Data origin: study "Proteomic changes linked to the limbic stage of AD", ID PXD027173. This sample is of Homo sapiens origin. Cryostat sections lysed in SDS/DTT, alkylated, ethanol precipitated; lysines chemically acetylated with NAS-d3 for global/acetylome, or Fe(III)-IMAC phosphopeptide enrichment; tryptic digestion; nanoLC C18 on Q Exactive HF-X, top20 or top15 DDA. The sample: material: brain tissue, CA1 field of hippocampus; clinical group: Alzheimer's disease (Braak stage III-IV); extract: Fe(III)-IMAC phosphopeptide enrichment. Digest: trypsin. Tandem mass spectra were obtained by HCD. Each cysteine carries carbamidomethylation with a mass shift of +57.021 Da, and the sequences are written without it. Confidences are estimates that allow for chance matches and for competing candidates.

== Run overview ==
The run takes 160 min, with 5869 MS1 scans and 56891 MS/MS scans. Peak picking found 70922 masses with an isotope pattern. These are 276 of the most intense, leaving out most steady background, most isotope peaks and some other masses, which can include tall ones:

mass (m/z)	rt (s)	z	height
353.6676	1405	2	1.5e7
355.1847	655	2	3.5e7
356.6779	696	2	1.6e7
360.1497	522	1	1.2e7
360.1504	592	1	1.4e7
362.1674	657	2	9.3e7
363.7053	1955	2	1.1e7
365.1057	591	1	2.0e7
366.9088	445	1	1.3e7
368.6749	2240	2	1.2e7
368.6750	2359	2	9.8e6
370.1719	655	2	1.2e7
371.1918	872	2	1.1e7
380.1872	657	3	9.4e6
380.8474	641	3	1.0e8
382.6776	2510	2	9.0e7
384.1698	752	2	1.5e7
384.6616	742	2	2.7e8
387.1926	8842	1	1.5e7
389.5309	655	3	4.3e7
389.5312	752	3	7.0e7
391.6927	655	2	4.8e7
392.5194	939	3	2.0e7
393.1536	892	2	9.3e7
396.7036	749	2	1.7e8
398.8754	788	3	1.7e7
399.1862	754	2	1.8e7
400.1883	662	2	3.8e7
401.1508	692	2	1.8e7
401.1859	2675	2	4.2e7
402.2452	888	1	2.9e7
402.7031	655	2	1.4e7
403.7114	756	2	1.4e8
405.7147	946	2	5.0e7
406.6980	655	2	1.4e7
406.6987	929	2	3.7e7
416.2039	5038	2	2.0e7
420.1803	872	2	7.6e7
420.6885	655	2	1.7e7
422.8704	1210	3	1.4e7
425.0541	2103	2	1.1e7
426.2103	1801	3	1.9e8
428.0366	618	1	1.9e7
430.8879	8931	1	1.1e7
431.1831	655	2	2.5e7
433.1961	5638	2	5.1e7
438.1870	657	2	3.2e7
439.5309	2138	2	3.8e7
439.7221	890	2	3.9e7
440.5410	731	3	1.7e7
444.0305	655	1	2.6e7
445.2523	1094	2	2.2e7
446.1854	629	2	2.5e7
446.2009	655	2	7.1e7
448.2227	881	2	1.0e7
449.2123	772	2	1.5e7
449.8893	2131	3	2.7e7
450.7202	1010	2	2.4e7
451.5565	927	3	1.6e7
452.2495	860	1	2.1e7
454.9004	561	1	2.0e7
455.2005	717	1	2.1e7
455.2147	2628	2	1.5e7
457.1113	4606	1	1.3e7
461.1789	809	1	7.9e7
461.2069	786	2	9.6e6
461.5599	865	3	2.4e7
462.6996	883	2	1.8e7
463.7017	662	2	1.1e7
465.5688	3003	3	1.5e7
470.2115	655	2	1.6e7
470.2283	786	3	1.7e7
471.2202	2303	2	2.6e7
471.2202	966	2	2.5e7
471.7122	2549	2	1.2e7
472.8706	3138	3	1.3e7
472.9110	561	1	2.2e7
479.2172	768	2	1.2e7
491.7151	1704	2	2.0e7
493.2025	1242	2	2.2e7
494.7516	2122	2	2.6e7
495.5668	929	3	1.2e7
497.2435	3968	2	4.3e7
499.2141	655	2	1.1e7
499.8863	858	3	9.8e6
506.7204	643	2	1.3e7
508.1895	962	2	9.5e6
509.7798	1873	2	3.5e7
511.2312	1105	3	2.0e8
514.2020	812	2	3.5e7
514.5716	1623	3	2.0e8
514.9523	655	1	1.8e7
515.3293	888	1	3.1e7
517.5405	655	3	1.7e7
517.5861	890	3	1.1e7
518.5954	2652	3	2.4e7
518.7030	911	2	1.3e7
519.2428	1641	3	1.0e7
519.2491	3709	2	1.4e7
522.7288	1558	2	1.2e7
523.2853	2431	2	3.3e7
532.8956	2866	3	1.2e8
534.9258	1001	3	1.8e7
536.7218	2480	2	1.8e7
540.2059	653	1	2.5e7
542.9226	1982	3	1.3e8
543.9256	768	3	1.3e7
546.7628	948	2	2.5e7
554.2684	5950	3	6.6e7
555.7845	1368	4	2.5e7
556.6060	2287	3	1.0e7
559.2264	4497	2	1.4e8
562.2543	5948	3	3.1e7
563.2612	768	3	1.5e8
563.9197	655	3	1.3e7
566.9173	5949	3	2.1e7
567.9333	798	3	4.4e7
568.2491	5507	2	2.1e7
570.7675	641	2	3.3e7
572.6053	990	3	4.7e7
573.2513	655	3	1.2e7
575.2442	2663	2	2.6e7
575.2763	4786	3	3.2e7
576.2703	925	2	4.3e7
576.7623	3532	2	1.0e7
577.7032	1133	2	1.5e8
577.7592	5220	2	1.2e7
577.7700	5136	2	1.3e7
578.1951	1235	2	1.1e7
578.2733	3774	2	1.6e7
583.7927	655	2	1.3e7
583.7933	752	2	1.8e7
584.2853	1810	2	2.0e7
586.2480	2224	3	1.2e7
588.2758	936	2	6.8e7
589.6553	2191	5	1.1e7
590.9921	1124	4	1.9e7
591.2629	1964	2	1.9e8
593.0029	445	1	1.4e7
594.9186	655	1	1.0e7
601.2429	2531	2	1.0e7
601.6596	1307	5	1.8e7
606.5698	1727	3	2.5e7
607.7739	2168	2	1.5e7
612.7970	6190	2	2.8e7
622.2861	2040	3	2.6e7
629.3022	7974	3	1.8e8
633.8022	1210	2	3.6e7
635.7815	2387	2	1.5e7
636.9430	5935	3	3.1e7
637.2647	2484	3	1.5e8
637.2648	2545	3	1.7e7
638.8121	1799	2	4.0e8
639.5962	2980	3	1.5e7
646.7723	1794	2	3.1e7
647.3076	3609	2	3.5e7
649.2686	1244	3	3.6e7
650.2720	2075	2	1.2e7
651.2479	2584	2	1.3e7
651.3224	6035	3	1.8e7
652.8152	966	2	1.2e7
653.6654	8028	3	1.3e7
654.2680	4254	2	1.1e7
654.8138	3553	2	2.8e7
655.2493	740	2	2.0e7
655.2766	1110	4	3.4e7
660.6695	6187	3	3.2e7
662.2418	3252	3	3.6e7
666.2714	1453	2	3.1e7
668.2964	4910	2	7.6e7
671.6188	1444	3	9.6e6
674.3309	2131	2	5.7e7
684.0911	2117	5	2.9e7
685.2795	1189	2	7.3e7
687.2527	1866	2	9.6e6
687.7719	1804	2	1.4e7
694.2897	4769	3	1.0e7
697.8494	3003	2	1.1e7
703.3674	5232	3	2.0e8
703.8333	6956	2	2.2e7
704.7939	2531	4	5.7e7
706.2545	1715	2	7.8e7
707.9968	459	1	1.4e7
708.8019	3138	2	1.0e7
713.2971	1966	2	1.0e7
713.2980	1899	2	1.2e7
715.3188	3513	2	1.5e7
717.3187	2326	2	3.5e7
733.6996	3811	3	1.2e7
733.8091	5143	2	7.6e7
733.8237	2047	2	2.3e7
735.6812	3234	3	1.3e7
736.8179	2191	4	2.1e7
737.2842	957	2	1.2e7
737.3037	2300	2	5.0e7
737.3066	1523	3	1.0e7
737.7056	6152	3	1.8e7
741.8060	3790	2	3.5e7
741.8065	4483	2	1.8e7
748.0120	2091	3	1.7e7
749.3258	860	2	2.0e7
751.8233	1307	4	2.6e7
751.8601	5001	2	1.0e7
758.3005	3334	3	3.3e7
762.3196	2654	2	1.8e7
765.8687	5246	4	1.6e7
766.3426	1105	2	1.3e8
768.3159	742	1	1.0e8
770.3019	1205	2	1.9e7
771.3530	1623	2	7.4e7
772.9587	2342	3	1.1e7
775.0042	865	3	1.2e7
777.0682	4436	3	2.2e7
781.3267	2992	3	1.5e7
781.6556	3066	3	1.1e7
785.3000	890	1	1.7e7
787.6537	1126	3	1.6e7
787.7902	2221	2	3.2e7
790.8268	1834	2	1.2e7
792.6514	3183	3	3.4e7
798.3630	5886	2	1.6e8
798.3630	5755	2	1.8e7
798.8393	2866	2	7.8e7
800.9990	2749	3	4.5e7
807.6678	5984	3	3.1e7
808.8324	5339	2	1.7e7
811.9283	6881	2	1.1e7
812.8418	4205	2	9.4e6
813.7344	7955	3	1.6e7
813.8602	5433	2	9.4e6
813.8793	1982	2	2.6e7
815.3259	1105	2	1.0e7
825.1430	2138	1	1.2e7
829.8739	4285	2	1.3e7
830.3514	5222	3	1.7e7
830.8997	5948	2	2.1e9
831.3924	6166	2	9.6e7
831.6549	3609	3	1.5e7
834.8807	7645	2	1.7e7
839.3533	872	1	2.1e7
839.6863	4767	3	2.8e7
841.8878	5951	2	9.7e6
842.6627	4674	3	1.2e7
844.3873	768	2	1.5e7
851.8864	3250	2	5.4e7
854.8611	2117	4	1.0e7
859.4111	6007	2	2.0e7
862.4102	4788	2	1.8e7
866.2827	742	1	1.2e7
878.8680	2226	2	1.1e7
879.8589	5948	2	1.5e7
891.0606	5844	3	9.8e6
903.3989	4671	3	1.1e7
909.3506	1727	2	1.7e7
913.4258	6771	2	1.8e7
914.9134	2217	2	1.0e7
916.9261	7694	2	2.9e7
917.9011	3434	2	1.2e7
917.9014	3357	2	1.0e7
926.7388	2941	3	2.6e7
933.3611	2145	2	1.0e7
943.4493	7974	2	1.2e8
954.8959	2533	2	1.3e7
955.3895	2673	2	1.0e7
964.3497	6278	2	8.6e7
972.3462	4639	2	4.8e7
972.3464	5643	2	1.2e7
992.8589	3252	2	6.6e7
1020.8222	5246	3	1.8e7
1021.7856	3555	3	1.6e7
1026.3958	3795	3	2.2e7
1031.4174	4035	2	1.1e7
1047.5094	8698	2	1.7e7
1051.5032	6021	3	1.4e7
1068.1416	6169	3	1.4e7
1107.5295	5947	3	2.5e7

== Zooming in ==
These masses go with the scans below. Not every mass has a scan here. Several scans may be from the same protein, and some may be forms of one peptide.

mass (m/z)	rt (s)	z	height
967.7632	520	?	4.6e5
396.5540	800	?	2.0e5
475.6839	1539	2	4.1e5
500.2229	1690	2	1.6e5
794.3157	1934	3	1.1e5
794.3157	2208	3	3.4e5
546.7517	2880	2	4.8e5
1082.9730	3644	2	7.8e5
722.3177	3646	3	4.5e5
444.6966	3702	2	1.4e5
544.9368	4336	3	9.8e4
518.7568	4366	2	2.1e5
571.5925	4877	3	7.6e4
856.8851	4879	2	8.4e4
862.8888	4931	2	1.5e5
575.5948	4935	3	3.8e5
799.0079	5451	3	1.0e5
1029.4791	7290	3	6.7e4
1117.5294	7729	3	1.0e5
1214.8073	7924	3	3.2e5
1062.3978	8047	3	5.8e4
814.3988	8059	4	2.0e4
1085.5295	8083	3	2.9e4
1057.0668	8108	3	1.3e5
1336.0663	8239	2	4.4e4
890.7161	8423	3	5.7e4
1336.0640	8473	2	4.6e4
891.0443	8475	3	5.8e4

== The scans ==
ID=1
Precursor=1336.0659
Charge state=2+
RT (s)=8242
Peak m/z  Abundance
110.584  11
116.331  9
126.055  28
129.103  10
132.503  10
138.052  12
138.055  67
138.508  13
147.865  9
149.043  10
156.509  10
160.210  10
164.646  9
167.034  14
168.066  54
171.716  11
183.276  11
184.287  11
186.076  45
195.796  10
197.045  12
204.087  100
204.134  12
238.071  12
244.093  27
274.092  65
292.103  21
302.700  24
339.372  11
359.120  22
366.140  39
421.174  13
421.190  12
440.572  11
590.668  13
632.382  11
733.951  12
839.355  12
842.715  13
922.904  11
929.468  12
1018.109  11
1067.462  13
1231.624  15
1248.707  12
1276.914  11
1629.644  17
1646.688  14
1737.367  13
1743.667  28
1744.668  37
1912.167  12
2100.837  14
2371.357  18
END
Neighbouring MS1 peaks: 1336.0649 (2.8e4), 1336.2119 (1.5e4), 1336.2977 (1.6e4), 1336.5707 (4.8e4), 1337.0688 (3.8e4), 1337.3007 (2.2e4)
Annotation: 129.103 y1-H2O, 204.134 y2, 244.093 b2, 359.120 b3, 839.355 y7, 1067.462 y9, 1743.667 y15, 1744.668 y15 13C
Likeliest peptide: NEDLTELLN(+0.98)GMDEELDS(+79.97)PEELGK (moderate)

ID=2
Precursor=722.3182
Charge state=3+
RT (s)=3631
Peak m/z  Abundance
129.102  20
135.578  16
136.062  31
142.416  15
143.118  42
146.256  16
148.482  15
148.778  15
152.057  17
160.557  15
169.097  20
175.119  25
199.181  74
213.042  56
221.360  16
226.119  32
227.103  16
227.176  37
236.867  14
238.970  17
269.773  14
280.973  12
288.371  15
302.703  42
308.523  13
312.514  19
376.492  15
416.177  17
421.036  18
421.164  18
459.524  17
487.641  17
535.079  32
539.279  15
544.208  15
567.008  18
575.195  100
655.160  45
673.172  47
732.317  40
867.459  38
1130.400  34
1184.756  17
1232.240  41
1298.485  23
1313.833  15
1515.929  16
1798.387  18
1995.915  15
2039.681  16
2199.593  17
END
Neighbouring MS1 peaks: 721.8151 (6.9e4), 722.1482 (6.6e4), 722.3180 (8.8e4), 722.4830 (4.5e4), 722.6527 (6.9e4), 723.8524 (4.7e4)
Annotation: 175.119 y1, 199.181 a2, 227.176 b2, 732.317 y6, 867.459 b9, 1130.400 y10, 1298.485 y12
Likeliest peptide: LIAGAESPQPASGSS(+79.97)PSEEDR (moderate); else LIAGAESPQPASGS(+79.97)SPSEEDR (very low)

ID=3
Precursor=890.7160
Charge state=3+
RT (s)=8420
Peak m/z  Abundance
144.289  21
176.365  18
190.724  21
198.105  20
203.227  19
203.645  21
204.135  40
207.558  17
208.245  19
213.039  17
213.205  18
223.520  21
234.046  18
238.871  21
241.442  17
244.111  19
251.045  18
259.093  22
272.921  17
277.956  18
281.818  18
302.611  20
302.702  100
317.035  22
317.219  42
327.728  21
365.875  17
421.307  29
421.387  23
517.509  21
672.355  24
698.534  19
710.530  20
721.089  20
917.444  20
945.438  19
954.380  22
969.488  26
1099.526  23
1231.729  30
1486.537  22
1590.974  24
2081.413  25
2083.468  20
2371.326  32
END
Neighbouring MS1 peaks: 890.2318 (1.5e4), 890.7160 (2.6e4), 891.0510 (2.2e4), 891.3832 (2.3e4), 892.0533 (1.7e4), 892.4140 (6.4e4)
Annotation: 204.135 y2, 317.219 y3, 672.355 y6, 954.380 y8, 969.488 y9-H3PO4, 1099.526 b10
Likeliest peptide: NEDLTELLNGMDEELDS(+79.97)PEELGK (high)

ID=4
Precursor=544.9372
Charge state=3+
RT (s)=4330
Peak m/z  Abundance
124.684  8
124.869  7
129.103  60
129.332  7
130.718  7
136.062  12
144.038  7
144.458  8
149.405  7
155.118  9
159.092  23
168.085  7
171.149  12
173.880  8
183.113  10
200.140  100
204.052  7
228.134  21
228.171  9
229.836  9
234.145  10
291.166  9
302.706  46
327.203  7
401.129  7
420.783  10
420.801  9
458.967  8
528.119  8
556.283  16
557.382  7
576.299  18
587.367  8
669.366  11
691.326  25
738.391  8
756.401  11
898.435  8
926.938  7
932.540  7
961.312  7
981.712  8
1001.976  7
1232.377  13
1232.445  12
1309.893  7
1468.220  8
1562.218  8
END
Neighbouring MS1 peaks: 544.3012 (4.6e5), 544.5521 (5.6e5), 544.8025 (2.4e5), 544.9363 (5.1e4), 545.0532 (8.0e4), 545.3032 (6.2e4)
Annotation: 129.103 y1-H2O, 159.092 imm W, 291.166 y3, 556.283 b5, 576.299 y6, 669.366 b6, 691.326 y7, 738.391 b7-H2O, 756.401 b7
Likeliest peptide: NRPTSISWDGLDSGK (high)

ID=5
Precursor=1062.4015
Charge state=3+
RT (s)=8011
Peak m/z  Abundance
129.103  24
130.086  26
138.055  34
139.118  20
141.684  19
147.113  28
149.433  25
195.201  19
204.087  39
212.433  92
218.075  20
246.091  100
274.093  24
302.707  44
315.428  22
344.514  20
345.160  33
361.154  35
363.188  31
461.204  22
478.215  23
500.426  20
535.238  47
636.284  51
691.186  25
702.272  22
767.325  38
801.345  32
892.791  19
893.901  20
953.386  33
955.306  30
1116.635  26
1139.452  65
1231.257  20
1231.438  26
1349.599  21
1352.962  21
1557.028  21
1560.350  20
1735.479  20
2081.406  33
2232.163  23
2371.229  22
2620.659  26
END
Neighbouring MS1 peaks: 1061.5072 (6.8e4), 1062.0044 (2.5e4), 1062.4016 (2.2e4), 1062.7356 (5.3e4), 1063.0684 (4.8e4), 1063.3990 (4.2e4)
Annotation: 129.103 y1-H2O, 130.086 y1-NH3, 147.113 y1, 246.091 b2, 345.160 b3, 361.154 int. AMTG, 363.188 y3, 478.215 y4, 535.238 y5, 636.284 y6, 767.325 y7, 953.386 y9, 1139.452 y11
Likeliest peptide: MNVPETM(+15.99)NEVLDMS(+79.97)DDEGEDAMTGDTDK (low); else MNVPET(+79.97)MNEVLDM(+15.99)SDDEGEDAMTGDTDK (very low); else MNVPET(+79.97)M(+15.99)NEVLDMSDDEGEDAMTGDTDK (very low)

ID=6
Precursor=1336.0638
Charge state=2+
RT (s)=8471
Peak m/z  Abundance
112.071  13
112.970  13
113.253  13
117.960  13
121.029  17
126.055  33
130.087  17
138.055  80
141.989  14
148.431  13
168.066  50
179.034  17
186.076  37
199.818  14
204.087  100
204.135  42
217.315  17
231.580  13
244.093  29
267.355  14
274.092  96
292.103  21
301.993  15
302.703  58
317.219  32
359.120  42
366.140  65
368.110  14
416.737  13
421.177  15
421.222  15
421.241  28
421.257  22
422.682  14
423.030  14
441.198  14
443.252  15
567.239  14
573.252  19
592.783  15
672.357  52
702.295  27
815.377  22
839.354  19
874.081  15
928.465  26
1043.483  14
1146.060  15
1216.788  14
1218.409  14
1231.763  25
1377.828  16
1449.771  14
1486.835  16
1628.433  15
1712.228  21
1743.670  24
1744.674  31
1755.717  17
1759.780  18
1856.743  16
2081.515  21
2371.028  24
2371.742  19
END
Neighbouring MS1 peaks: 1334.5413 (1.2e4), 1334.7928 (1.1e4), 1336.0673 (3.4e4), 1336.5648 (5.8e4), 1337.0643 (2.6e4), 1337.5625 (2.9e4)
Compared with scan 3, the neutral mass is about 0.99 Da heavier. Recurring here: scan 3's y2, y3 and y6.
Annotation: 130.087 y1-NH3, 204.135 y2, 244.093 b2, 317.219 y3, 359.120 b3, 573.252 b5, 672.357 y6, 702.295 b6, 815.377 b7, 839.354 y7, 928.465 b8, 1043.483 b9, 1743.670 y15, 1744.674 y15 13C, 1856.743 y16
Likeliest peptide: NEDLTELLN(+0.98)GMDEELDS(+79.97)PEELGK (high)

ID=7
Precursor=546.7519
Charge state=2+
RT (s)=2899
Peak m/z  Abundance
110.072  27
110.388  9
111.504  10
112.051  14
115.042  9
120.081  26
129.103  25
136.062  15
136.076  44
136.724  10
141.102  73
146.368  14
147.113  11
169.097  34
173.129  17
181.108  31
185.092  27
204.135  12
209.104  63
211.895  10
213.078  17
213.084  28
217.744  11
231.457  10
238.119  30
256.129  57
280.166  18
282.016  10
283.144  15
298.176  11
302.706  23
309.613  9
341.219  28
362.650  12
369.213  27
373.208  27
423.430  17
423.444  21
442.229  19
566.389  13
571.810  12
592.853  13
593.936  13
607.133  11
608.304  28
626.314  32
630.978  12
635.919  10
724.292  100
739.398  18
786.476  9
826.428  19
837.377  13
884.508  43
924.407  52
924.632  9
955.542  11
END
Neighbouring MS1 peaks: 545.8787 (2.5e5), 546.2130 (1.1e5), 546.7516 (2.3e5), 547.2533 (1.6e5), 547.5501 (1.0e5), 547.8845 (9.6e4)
Annotation: 129.103 y1-H2O, 141.102 a2, 147.113 y1, 169.097 b2, 185.092 int. PS, 238.119 b3-H2O, 256.129 b3, 280.166 int. PSL-H2O, 298.176 int. PSL, 341.219 a4, 362.650 y6++, 369.213 b4, 373.208 y3, 442.229 y4-H3PO4, 626.314 y6-H3PO4, 724.292 y6, 739.398 y7-H3PO4, 826.428 y8-H3PO4, 837.377 y7, 924.407 y8
Likeliest peptide: APSLPSS(+79.97)PEK (high)

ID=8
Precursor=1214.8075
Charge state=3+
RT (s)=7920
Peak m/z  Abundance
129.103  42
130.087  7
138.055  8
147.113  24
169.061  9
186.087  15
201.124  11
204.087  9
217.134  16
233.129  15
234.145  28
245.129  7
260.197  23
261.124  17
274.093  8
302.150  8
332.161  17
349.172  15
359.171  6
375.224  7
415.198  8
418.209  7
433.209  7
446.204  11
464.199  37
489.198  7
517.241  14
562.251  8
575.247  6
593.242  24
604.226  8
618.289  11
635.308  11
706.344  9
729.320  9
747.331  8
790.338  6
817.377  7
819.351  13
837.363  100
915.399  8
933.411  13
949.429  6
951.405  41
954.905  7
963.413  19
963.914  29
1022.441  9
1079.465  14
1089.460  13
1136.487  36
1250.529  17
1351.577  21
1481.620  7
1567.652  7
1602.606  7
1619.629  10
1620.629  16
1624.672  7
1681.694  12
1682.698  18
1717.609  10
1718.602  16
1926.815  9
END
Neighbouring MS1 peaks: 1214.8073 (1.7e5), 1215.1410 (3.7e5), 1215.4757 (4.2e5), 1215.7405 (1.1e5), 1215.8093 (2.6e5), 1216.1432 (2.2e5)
Annotation: 129.103 y1-H2O, 130.087 y1-NH3, 147.113 y1, 169.061 b2-NH3, 186.087 b2, 217.134 int. PF-CO, 233.129 int. PY-CO, 234.145 y2, 245.129 int. PF, 261.124 int. PY, 302.150 int. PFG, 332.161 int. PYA, 349.172 y3, 359.171 int. NPF, 418.209 a4, 433.209 int. PYAT, 446.204 b4, 464.199 y4, 489.198 int. PFED, 517.241 b5, 562.251 int. PYATE, 575.247 int. PFGGSE, 593.242 y5, 604.226 int. PFEDD, 618.289 b6, 729.320 b7-H2O, 747.331 b7, 819.351 y7-H2O, 837.363 y7, 915.399 b8-H2O, 933.411 b8, 951.405 y8, 954.905 y19-NH3++, 963.413 y19++, 963.914 y19++ 13C, 1022.441 y9, 1079.465 y10, 1136.487 y11, 1250.529 y12, 1351.577 y13, 1567.652 y15, 1619.629 b15-H3PO4, 1620.629 b15-H3PO4 13C, 1624.672 y16, 1681.694 y17, 1682.698 y17 13C, 1717.609 b15, 1718.602 b15 13C
Likeliest peptide: GQPYATEWSDDES(+79.97)GNPFGGSETNGGANPFEDDSK (moderate); else GQPYATEWS(+79.97)DDESGNPFGGSETNGGANPFEDDSK (very low)

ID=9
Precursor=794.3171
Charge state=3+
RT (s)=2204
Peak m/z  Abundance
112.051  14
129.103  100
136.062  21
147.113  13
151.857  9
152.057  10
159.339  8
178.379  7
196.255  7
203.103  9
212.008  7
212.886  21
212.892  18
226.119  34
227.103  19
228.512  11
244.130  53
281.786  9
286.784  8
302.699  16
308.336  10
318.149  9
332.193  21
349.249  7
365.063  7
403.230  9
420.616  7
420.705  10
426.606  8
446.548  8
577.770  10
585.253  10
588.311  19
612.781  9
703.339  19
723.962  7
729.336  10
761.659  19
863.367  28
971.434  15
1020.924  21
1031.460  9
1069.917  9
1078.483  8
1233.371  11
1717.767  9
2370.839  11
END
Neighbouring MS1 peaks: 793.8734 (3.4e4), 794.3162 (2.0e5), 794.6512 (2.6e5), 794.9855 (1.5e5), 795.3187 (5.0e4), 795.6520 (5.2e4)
Annotation: 129.103 y1-H2O, 147.113 y1, 226.119 b2-H2O, 227.103 b2-NH3, 244.130 b2, 332.193 y3, 403.230 y4, 577.770 b11-H3PO4++, 585.253 b5, 588.311 y6, 703.339 y7, 761.659 prec-H3PO4+++, 863.367 y8, 1031.460 y10-H3PO4
Likeliest peptide: KDPEDTAS(+79.97)KAES(+79.97)VCDGQAGQK (low); else KDPEDT(+79.97)ASKAES(+79.97)VCDGQAGQK (very low)

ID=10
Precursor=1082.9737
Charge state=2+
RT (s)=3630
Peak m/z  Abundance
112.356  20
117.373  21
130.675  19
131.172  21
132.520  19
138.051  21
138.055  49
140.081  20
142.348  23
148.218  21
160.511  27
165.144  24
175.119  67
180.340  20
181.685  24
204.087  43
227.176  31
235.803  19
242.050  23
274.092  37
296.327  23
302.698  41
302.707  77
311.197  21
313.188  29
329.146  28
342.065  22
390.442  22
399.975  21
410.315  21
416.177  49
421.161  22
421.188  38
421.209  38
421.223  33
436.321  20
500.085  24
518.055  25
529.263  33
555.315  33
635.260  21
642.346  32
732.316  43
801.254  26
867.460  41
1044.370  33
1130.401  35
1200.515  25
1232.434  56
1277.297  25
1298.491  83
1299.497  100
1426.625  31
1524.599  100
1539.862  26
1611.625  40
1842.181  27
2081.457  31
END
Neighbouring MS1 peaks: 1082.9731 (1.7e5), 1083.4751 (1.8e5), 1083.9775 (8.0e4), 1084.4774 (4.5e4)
Annotation: 175.119 y1, 227.176 b2, 313.188 int. IAGA, 329.146 int. AGAE, 555.315 b6, 635.260 y5, 642.346 b7, 732.316 y6, 867.460 b9, 1130.401 y10, 1200.515 y12-H3PO4, 1298.491 y12, 1299.497 y12 13C
Likeliest peptide: LIAGAESPQPASGSS(+79.97)PSEEDR (moderate); else LIAGAESPQPASGS(+79.97)SPSEEDR (very low)

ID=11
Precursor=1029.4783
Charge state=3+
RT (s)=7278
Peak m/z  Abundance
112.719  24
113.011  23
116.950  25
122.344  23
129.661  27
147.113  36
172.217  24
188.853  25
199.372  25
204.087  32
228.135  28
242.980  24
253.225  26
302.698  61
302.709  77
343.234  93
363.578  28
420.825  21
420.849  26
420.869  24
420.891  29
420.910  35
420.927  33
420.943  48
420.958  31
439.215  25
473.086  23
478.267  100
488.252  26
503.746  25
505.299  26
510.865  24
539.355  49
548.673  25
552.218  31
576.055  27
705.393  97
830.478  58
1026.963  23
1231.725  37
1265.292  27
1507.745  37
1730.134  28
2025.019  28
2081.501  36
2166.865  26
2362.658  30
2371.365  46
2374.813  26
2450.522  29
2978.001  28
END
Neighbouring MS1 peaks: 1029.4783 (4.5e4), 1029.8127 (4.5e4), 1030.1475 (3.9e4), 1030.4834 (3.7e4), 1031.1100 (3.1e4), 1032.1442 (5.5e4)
Annotation: 147.113 y1, 228.135 b2, 343.234 y3, 478.267 int. PPSPV, 488.252 int. YQPV, 539.355 y5, 705.393 b7, 830.478 y7
Likeliest peptide: VQPPSPVPPGADVSDSSDDES(+79.97)IYQPVPVK (very low); else VQPPSPVPPGADVSDSS(+79.97)DDESIYQPVPVK (very low); else VQPPSPVPPGADVSDS(+79.97)SDDESIYQPVPVK (very low); else VQPPSPVPPGADVS(+79.97)DSSDDESIYQPVPVK (very low)

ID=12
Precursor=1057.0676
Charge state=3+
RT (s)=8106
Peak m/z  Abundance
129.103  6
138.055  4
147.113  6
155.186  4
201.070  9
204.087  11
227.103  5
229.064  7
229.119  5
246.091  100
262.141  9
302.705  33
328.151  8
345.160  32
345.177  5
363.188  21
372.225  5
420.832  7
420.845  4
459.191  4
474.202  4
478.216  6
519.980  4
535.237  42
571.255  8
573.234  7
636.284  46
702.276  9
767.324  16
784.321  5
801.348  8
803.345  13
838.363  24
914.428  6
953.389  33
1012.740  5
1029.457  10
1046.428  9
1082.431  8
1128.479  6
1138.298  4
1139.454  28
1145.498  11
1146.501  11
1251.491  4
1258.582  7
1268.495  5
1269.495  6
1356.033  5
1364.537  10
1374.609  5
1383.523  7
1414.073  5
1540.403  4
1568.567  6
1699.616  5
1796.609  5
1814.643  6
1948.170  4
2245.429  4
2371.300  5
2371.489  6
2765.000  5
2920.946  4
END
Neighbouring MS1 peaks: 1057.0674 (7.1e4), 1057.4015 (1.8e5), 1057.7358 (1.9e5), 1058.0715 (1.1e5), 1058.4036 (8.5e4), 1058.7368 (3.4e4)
Annotation: 129.103 y1-H2O, 147.113 y1, 227.103 int. PE, 229.064 b2-NH3, 229.119 int. EV, 246.091 b2, 262.141 y2, 328.151 int. PET, 345.160 b3, 345.177 y3-H2O, 363.188 y3, 459.191 int. PETM, 474.202 int. MNEV, 478.216 y4, 535.237 y5, 571.255 b5, 573.234 int. PETMN, 636.284 y6, 702.276 int. PETMNE, 767.324 y7, 803.345 b7, 838.363 y8, 953.389 y9, 1046.428 b9, 1082.431 y10, 1128.479 b10-NH3, 1139.454 y11, 1145.498 b10, 1146.501 b10 13C, 1258.582 b11, 1268.495 y12, 1269.495 y12 13C, 1383.523 y13
Likeliest peptide: MNVPETMNEVLDMS(+79.97)DDEGEDAMTGDTDK (very high)

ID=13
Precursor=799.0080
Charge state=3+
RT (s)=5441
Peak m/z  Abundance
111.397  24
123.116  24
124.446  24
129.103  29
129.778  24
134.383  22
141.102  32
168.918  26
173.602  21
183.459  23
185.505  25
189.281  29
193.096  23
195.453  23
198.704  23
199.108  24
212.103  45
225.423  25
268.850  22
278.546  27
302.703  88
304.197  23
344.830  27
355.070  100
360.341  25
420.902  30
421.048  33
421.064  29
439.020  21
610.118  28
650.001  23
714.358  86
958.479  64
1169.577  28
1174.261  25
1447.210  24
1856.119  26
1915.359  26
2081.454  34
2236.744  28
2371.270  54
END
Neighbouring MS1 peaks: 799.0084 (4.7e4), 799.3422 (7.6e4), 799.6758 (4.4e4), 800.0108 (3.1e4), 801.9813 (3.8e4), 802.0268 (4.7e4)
Annotation: 129.103 y1-H2O, 199.108 b2, 714.358 y6, 958.479 y8, 1169.577 y10
Likeliest peptide: TPTDEST(+79.97)PTSEPNPFPFHEGK (very low); else TPTDES(+79.97)TPTSEPNPFPFHEGK (very low); else TPTDESTPTS(+79.97)EPNPFPFHEGK (very low)

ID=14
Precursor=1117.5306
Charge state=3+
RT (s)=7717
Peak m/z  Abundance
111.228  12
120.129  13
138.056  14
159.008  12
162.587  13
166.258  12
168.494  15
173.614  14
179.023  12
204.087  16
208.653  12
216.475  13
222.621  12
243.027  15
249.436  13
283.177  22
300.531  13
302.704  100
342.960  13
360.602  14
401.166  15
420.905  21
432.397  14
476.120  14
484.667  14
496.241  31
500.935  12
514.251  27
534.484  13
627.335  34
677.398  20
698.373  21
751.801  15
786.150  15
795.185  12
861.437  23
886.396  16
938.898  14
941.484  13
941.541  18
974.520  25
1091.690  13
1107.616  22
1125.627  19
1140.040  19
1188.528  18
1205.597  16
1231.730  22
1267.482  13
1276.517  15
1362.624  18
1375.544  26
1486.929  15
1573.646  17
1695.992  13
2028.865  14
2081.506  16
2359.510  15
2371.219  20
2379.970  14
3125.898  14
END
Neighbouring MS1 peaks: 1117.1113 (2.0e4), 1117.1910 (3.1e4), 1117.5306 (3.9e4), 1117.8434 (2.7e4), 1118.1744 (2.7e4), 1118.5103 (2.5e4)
Annotation: 401.166 b4, 496.241 b5-H2O, 514.251 b5, 627.335 b6, 698.373 b7, 861.437 b8, 974.520 b9, 1188.528 y21++, 1276.517 y11-H3PO4
Likeliest peptide: TPDSLIAYIPGKPSPIPEVSEES(+79.97)EEEEQAK via the M+1 peak (very low); else TPDSLIAYIPGKPSPIPEVS(+79.97)EESEEEEQAK via the M+1 peak (very low)

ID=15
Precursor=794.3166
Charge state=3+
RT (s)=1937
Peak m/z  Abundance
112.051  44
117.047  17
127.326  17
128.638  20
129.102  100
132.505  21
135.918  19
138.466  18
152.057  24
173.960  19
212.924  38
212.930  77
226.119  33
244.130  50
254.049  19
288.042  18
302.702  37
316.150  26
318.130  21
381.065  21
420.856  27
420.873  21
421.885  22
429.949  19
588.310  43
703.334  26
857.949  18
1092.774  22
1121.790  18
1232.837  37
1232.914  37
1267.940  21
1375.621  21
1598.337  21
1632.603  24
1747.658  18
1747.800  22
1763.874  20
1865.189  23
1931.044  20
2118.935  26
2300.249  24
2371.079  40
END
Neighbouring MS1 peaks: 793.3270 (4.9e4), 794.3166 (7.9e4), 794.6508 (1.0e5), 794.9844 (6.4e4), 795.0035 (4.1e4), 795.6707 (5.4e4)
Annotation: 129.102 y1-H2O, 226.119 b2-H2O, 244.130 b2, 588.310 y6, 703.334 y7
Likeliest peptide: KDPEDTAS(+79.97)KAES(+79.97)VCDGQAGQK (low); else KDPEDT(+79.97)ASKAES(+79.97)VCDGQAGQK (very low)

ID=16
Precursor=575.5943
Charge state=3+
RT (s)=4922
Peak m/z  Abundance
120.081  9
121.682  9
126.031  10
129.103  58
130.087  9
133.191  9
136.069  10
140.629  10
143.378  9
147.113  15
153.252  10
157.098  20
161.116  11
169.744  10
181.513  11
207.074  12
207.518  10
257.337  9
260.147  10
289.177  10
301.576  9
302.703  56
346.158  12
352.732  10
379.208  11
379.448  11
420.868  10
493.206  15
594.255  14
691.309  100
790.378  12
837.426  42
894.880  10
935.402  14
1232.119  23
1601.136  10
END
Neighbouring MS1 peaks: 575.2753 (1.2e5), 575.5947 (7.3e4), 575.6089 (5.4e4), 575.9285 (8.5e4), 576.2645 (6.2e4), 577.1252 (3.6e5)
Annotation: 120.081 imm F, 129.103 y1-H2O, 130.087 y1-NH3, 147.113 y1, 346.158 y6++, 379.208 b3, 493.206 y4, 594.255 y5, 691.309 y6, 790.378 y7, 837.426 b7-H3PO4, 935.402 b7
Likeliest peptide: LHQVT(+79.97)FEVPTCEGK (high)

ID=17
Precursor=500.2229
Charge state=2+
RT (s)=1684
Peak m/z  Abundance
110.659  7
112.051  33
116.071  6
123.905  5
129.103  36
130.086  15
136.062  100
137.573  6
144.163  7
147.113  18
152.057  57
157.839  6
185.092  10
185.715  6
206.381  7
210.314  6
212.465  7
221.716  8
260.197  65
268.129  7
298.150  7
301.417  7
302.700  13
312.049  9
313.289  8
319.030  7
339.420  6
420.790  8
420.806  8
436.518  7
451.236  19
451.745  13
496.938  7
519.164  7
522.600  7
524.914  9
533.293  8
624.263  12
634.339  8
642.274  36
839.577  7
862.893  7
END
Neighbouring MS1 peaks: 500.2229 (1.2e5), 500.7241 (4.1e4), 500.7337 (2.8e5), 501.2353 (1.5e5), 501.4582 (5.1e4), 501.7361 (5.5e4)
Annotation: 129.103 y1-H2O, 130.086 y1-NH3, 147.113 y1, 260.197 y2, 268.129 b3-H3PO4, 451.236 prec-H3PO4++, 533.293 y5, 634.339 y6, 642.274 b7-H3PO4
Likeliest peptide: S(+79.97)PTTSADLK (low); else SPT(+79.97)TSADLK (very low)

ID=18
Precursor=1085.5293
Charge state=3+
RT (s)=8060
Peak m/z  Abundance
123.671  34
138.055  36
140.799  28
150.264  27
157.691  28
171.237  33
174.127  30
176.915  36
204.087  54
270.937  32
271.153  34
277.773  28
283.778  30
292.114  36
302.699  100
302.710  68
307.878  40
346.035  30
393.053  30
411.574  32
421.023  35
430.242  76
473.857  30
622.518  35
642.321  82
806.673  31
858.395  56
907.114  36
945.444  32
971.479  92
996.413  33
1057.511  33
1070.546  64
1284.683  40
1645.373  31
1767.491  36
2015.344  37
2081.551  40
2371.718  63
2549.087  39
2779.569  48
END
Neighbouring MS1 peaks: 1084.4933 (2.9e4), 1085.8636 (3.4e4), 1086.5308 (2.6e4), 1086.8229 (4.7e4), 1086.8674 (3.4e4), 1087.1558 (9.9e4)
Annotation: 271.153 b2, 430.242 y4, 642.321 y6, 858.395 y8, 971.479 y9, 1057.511 b9, 1070.546 y10, 1284.683 y12
Likeliest peptide: NRPTSISWDGLDS(+79.97)GKLYTLVLTDPDAPSR (low); else NRPTSISWDGLDSGKLY(+79.97)TLVLTDPDAPSR (very low); else NRPTS(+79.97)ISWDGLDSGKLYTLVLTDPDAPSR (very low); else NRPTSIS(+79.97)WDGLDSGKLYTLVLTDPDAPSR (very low)

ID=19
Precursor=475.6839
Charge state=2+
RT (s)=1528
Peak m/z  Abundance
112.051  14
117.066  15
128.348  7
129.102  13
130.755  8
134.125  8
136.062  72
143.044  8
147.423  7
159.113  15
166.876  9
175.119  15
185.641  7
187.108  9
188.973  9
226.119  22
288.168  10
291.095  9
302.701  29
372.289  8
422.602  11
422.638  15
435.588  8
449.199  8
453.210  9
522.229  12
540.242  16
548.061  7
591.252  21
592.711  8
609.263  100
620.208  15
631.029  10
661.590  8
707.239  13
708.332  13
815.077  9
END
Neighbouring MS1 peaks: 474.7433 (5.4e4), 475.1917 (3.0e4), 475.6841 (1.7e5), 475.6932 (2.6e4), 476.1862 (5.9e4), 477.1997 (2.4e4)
Annotation: 117.066 a2, 175.119 y1, 226.119 b3-H2O, 453.210 y3, 522.229 y4-H3PO4, 609.263 y5-H3PO4, 620.208 y4, 707.239 y5, 708.332 y6-H3PO4
Likeliest peptide: GSVSS(+79.97)YDR (high); else GSVS(+79.97)SYDR (very low)

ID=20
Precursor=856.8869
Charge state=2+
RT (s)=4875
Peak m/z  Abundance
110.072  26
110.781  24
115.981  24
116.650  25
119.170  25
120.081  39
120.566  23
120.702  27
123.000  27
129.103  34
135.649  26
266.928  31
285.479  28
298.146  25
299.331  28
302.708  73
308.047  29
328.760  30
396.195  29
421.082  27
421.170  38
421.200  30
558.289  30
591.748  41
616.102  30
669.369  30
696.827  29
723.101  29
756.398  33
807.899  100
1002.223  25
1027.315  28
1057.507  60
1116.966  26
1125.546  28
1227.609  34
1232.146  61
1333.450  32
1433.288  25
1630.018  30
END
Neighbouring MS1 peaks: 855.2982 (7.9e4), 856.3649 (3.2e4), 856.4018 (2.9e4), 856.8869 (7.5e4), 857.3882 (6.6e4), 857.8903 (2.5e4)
Annotation: 129.103 y1-H2O, 558.289 y6-H3PO4, 669.369 b6, 756.398 b7, 807.899 prec-H3PO4++, 1057.507 b9, 1227.609 b11
Likeliest peptide: NRPTSISWDGLDS(+79.97)GK (high)

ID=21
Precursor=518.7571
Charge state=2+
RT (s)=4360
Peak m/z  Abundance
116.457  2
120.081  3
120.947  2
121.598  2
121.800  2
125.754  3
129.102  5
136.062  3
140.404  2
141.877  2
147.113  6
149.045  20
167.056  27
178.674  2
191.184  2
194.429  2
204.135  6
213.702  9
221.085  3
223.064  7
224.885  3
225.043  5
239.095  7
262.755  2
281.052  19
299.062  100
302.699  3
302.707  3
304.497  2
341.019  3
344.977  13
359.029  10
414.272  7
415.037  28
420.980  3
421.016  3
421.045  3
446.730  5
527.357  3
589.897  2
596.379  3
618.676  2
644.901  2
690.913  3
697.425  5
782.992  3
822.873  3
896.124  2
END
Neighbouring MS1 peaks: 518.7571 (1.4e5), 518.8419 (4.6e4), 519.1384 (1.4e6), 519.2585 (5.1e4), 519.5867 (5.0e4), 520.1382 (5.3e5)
Annotation: 129.102 y1-H2O, 147.113 y1, 204.135 y2, 414.272 y4, 446.730 y8++, 527.357 y5, 596.379 y6-H3PO4, 697.425 y7-H3PO4
Likeliest peptide: SGPTS(+79.97)LPLGK (moderate); else SGPT(+79.97)SLPLGK (very low)

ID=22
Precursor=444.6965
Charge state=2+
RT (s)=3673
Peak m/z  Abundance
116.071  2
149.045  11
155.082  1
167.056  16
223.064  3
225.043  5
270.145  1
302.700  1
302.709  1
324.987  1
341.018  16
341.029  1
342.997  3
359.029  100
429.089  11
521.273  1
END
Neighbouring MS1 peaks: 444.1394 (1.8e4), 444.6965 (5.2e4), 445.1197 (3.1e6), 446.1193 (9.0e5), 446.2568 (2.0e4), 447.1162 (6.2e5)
Annotation: 116.071 y1, 155.082 y2-H2O, 270.145 y3, 521.273 b6-H3PO4
Likeliest peptide: VSPPAS(+79.97)PGP (moderate); else VS(+79.97)PPASPGP (very low)

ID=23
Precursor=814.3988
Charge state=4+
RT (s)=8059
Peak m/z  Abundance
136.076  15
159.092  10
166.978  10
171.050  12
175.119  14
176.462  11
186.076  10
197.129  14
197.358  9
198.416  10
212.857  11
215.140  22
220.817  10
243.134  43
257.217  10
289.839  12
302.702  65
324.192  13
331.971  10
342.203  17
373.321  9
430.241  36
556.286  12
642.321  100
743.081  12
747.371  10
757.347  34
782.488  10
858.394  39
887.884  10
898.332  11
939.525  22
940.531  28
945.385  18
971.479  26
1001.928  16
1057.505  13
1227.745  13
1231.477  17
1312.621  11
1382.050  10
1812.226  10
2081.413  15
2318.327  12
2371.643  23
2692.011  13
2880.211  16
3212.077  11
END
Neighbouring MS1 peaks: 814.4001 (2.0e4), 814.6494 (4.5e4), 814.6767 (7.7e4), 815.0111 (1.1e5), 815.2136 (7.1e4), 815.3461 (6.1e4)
Annotation: 136.076 imm Y, 159.092 imm W, 175.119 y1, 430.241 y4, 556.286 b5, 642.321 y6, 757.347 y7, 858.394 y8, 971.479 y9, 1057.505 b9
Likeliest peptide: NRPTSISWDGLDS(+79.97)GKLYTLVLTDPDAPSR (very low); else NRPTSISWDGLDSGKLYT(+79.97)LVLTDPDAPSR (very low); else NRPTSISWDGLDSGKLY(+79.97)TLVLTDPDAPSR (very low)

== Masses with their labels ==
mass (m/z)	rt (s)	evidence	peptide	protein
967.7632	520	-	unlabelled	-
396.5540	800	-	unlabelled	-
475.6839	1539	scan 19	GSVSS(+79.97)YDR (site uncertain)	PACSIN1
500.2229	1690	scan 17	S(+79.97)PTTSADLK (site uncertain)	BCAS1 (or a close relative)
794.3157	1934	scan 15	KDPEDTAS(+79.97)KAES(+79.97)VCDGQAGQK (only a guess)	BCAS1, if the peptide is right
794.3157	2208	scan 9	KDPEDTAS(+79.97)KAES(+79.97)VCDGQAGQK (site uncertain)	BCAS1
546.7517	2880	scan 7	APSLPSS(+79.97)PEK	ANK3
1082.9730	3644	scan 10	LIAGAESPQPASGSS(+79.97)PSEEDR (site uncertain)	PRKCE
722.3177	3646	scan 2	LIAGAESPQPASGSS(+79.97)PSEEDR (site uncertain)	PRKCE
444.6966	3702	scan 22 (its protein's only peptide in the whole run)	VSPPAS(+79.97)PGP (site uncertain)	MMACHC (rests on one peptide)
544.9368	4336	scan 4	NRPTSISWDGLDSGK	PEBP1
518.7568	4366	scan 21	SGPTS(+79.97)LPLGK (site uncertain)	BCAS1 (or a close relative)
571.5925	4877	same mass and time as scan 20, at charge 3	NRPTSISWDGLDS(+79.97)GK	PEBP1
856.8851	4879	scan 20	NRPTSISWDGLDS(+79.97)GK	PEBP1
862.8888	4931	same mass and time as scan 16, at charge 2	LHQVT(+79.97)FEVPTCEGK	SYNPR (or a close relative)
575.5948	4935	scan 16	LHQVT(+79.97)FEVPTCEGK	SYNPR (or a close relative)
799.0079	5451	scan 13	TPTDEST(+79.97)PTSEPNPFPFHEGK (only a guess)	ANK3, if the peptide is right
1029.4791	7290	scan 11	VQPPSPVPPGADVSDSSDDES(+79.97)IYQPVPVK (only a guess)	ANK3, if the peptide is right
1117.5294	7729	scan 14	TPDSLIAYIPGKPSPIPEVSEES(+79.97)EEEEQAK via the M+1 peak (only a guess)	ANK3, if the peptide is right
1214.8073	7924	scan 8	GQPYATEWSDDES(+79.97)GNPFGGSETNGGANPFEDDSK (site uncertain)	PACSIN1
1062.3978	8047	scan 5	MNVPETM(+15.99)NEVLDMS(+79.97)DDEGEDAMTGDTDK (site uncertain)	a variant or close relative of ANK3
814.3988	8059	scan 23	NRPTSISWDGLDS(+79.97)GKLYTLVLTDPDAPSR (site uncertain)	PEBP1
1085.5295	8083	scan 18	NRPTSISWDGLDS(+79.97)GKLYTLVLTDPDAPSR (site uncertain)	PEBP1
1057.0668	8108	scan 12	MNVPETMNEVLDMS(+79.97)DDEGEDAMTGDTDK	a variant or close relative of ANK3
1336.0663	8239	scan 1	NEDLTELLN(+0.98)GMDEELDS(+79.97)PEELGK (uncertain)	ANK3, if the peptide is right
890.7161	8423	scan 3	NEDLTELLNGMDEELDS(+79.97)PEELGK	ANK3
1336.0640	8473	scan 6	NEDLTELLN(+0.98)GMDEELDS(+79.97)PEELGK	ANK3
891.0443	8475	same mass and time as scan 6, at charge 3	NEDLTELLN(+0.98)GMDEELDS(+79.97)PEELGK	ANK3

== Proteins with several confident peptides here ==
- Scans 3, 5, 6, 7 and 12: 3 peptides of Ankyrin-3 (ANK3, Q12955) or of its close relatives. Scans 1, 11, 13 and 14 may belong here too.
- Scans 4, 18, 20 and 23: 2 peptides of Phosphatidylethanolamine-binding protein 1 (PEBP1, P30086). These scans cover residues 48-76 of its 187 residues.
- Scans 8 and 19: 2 peptides of Protein kinase C and casein kinase substrate in neurons protein 1 (PACSIN1, Q9BY11). These scans cover residues 345-386 of its 444 residues.
- Scans 9, 17 and 21: 3 peptides of Isoform 2 of Breast carcinoma-amplified sequence 1 (BCAS1, O75363-2). These scans cover residues 304-324, 359-367 and 411-420 of its 614 residues. 2 of the peptides could also come from a close relative. Scan 15 may belong here too.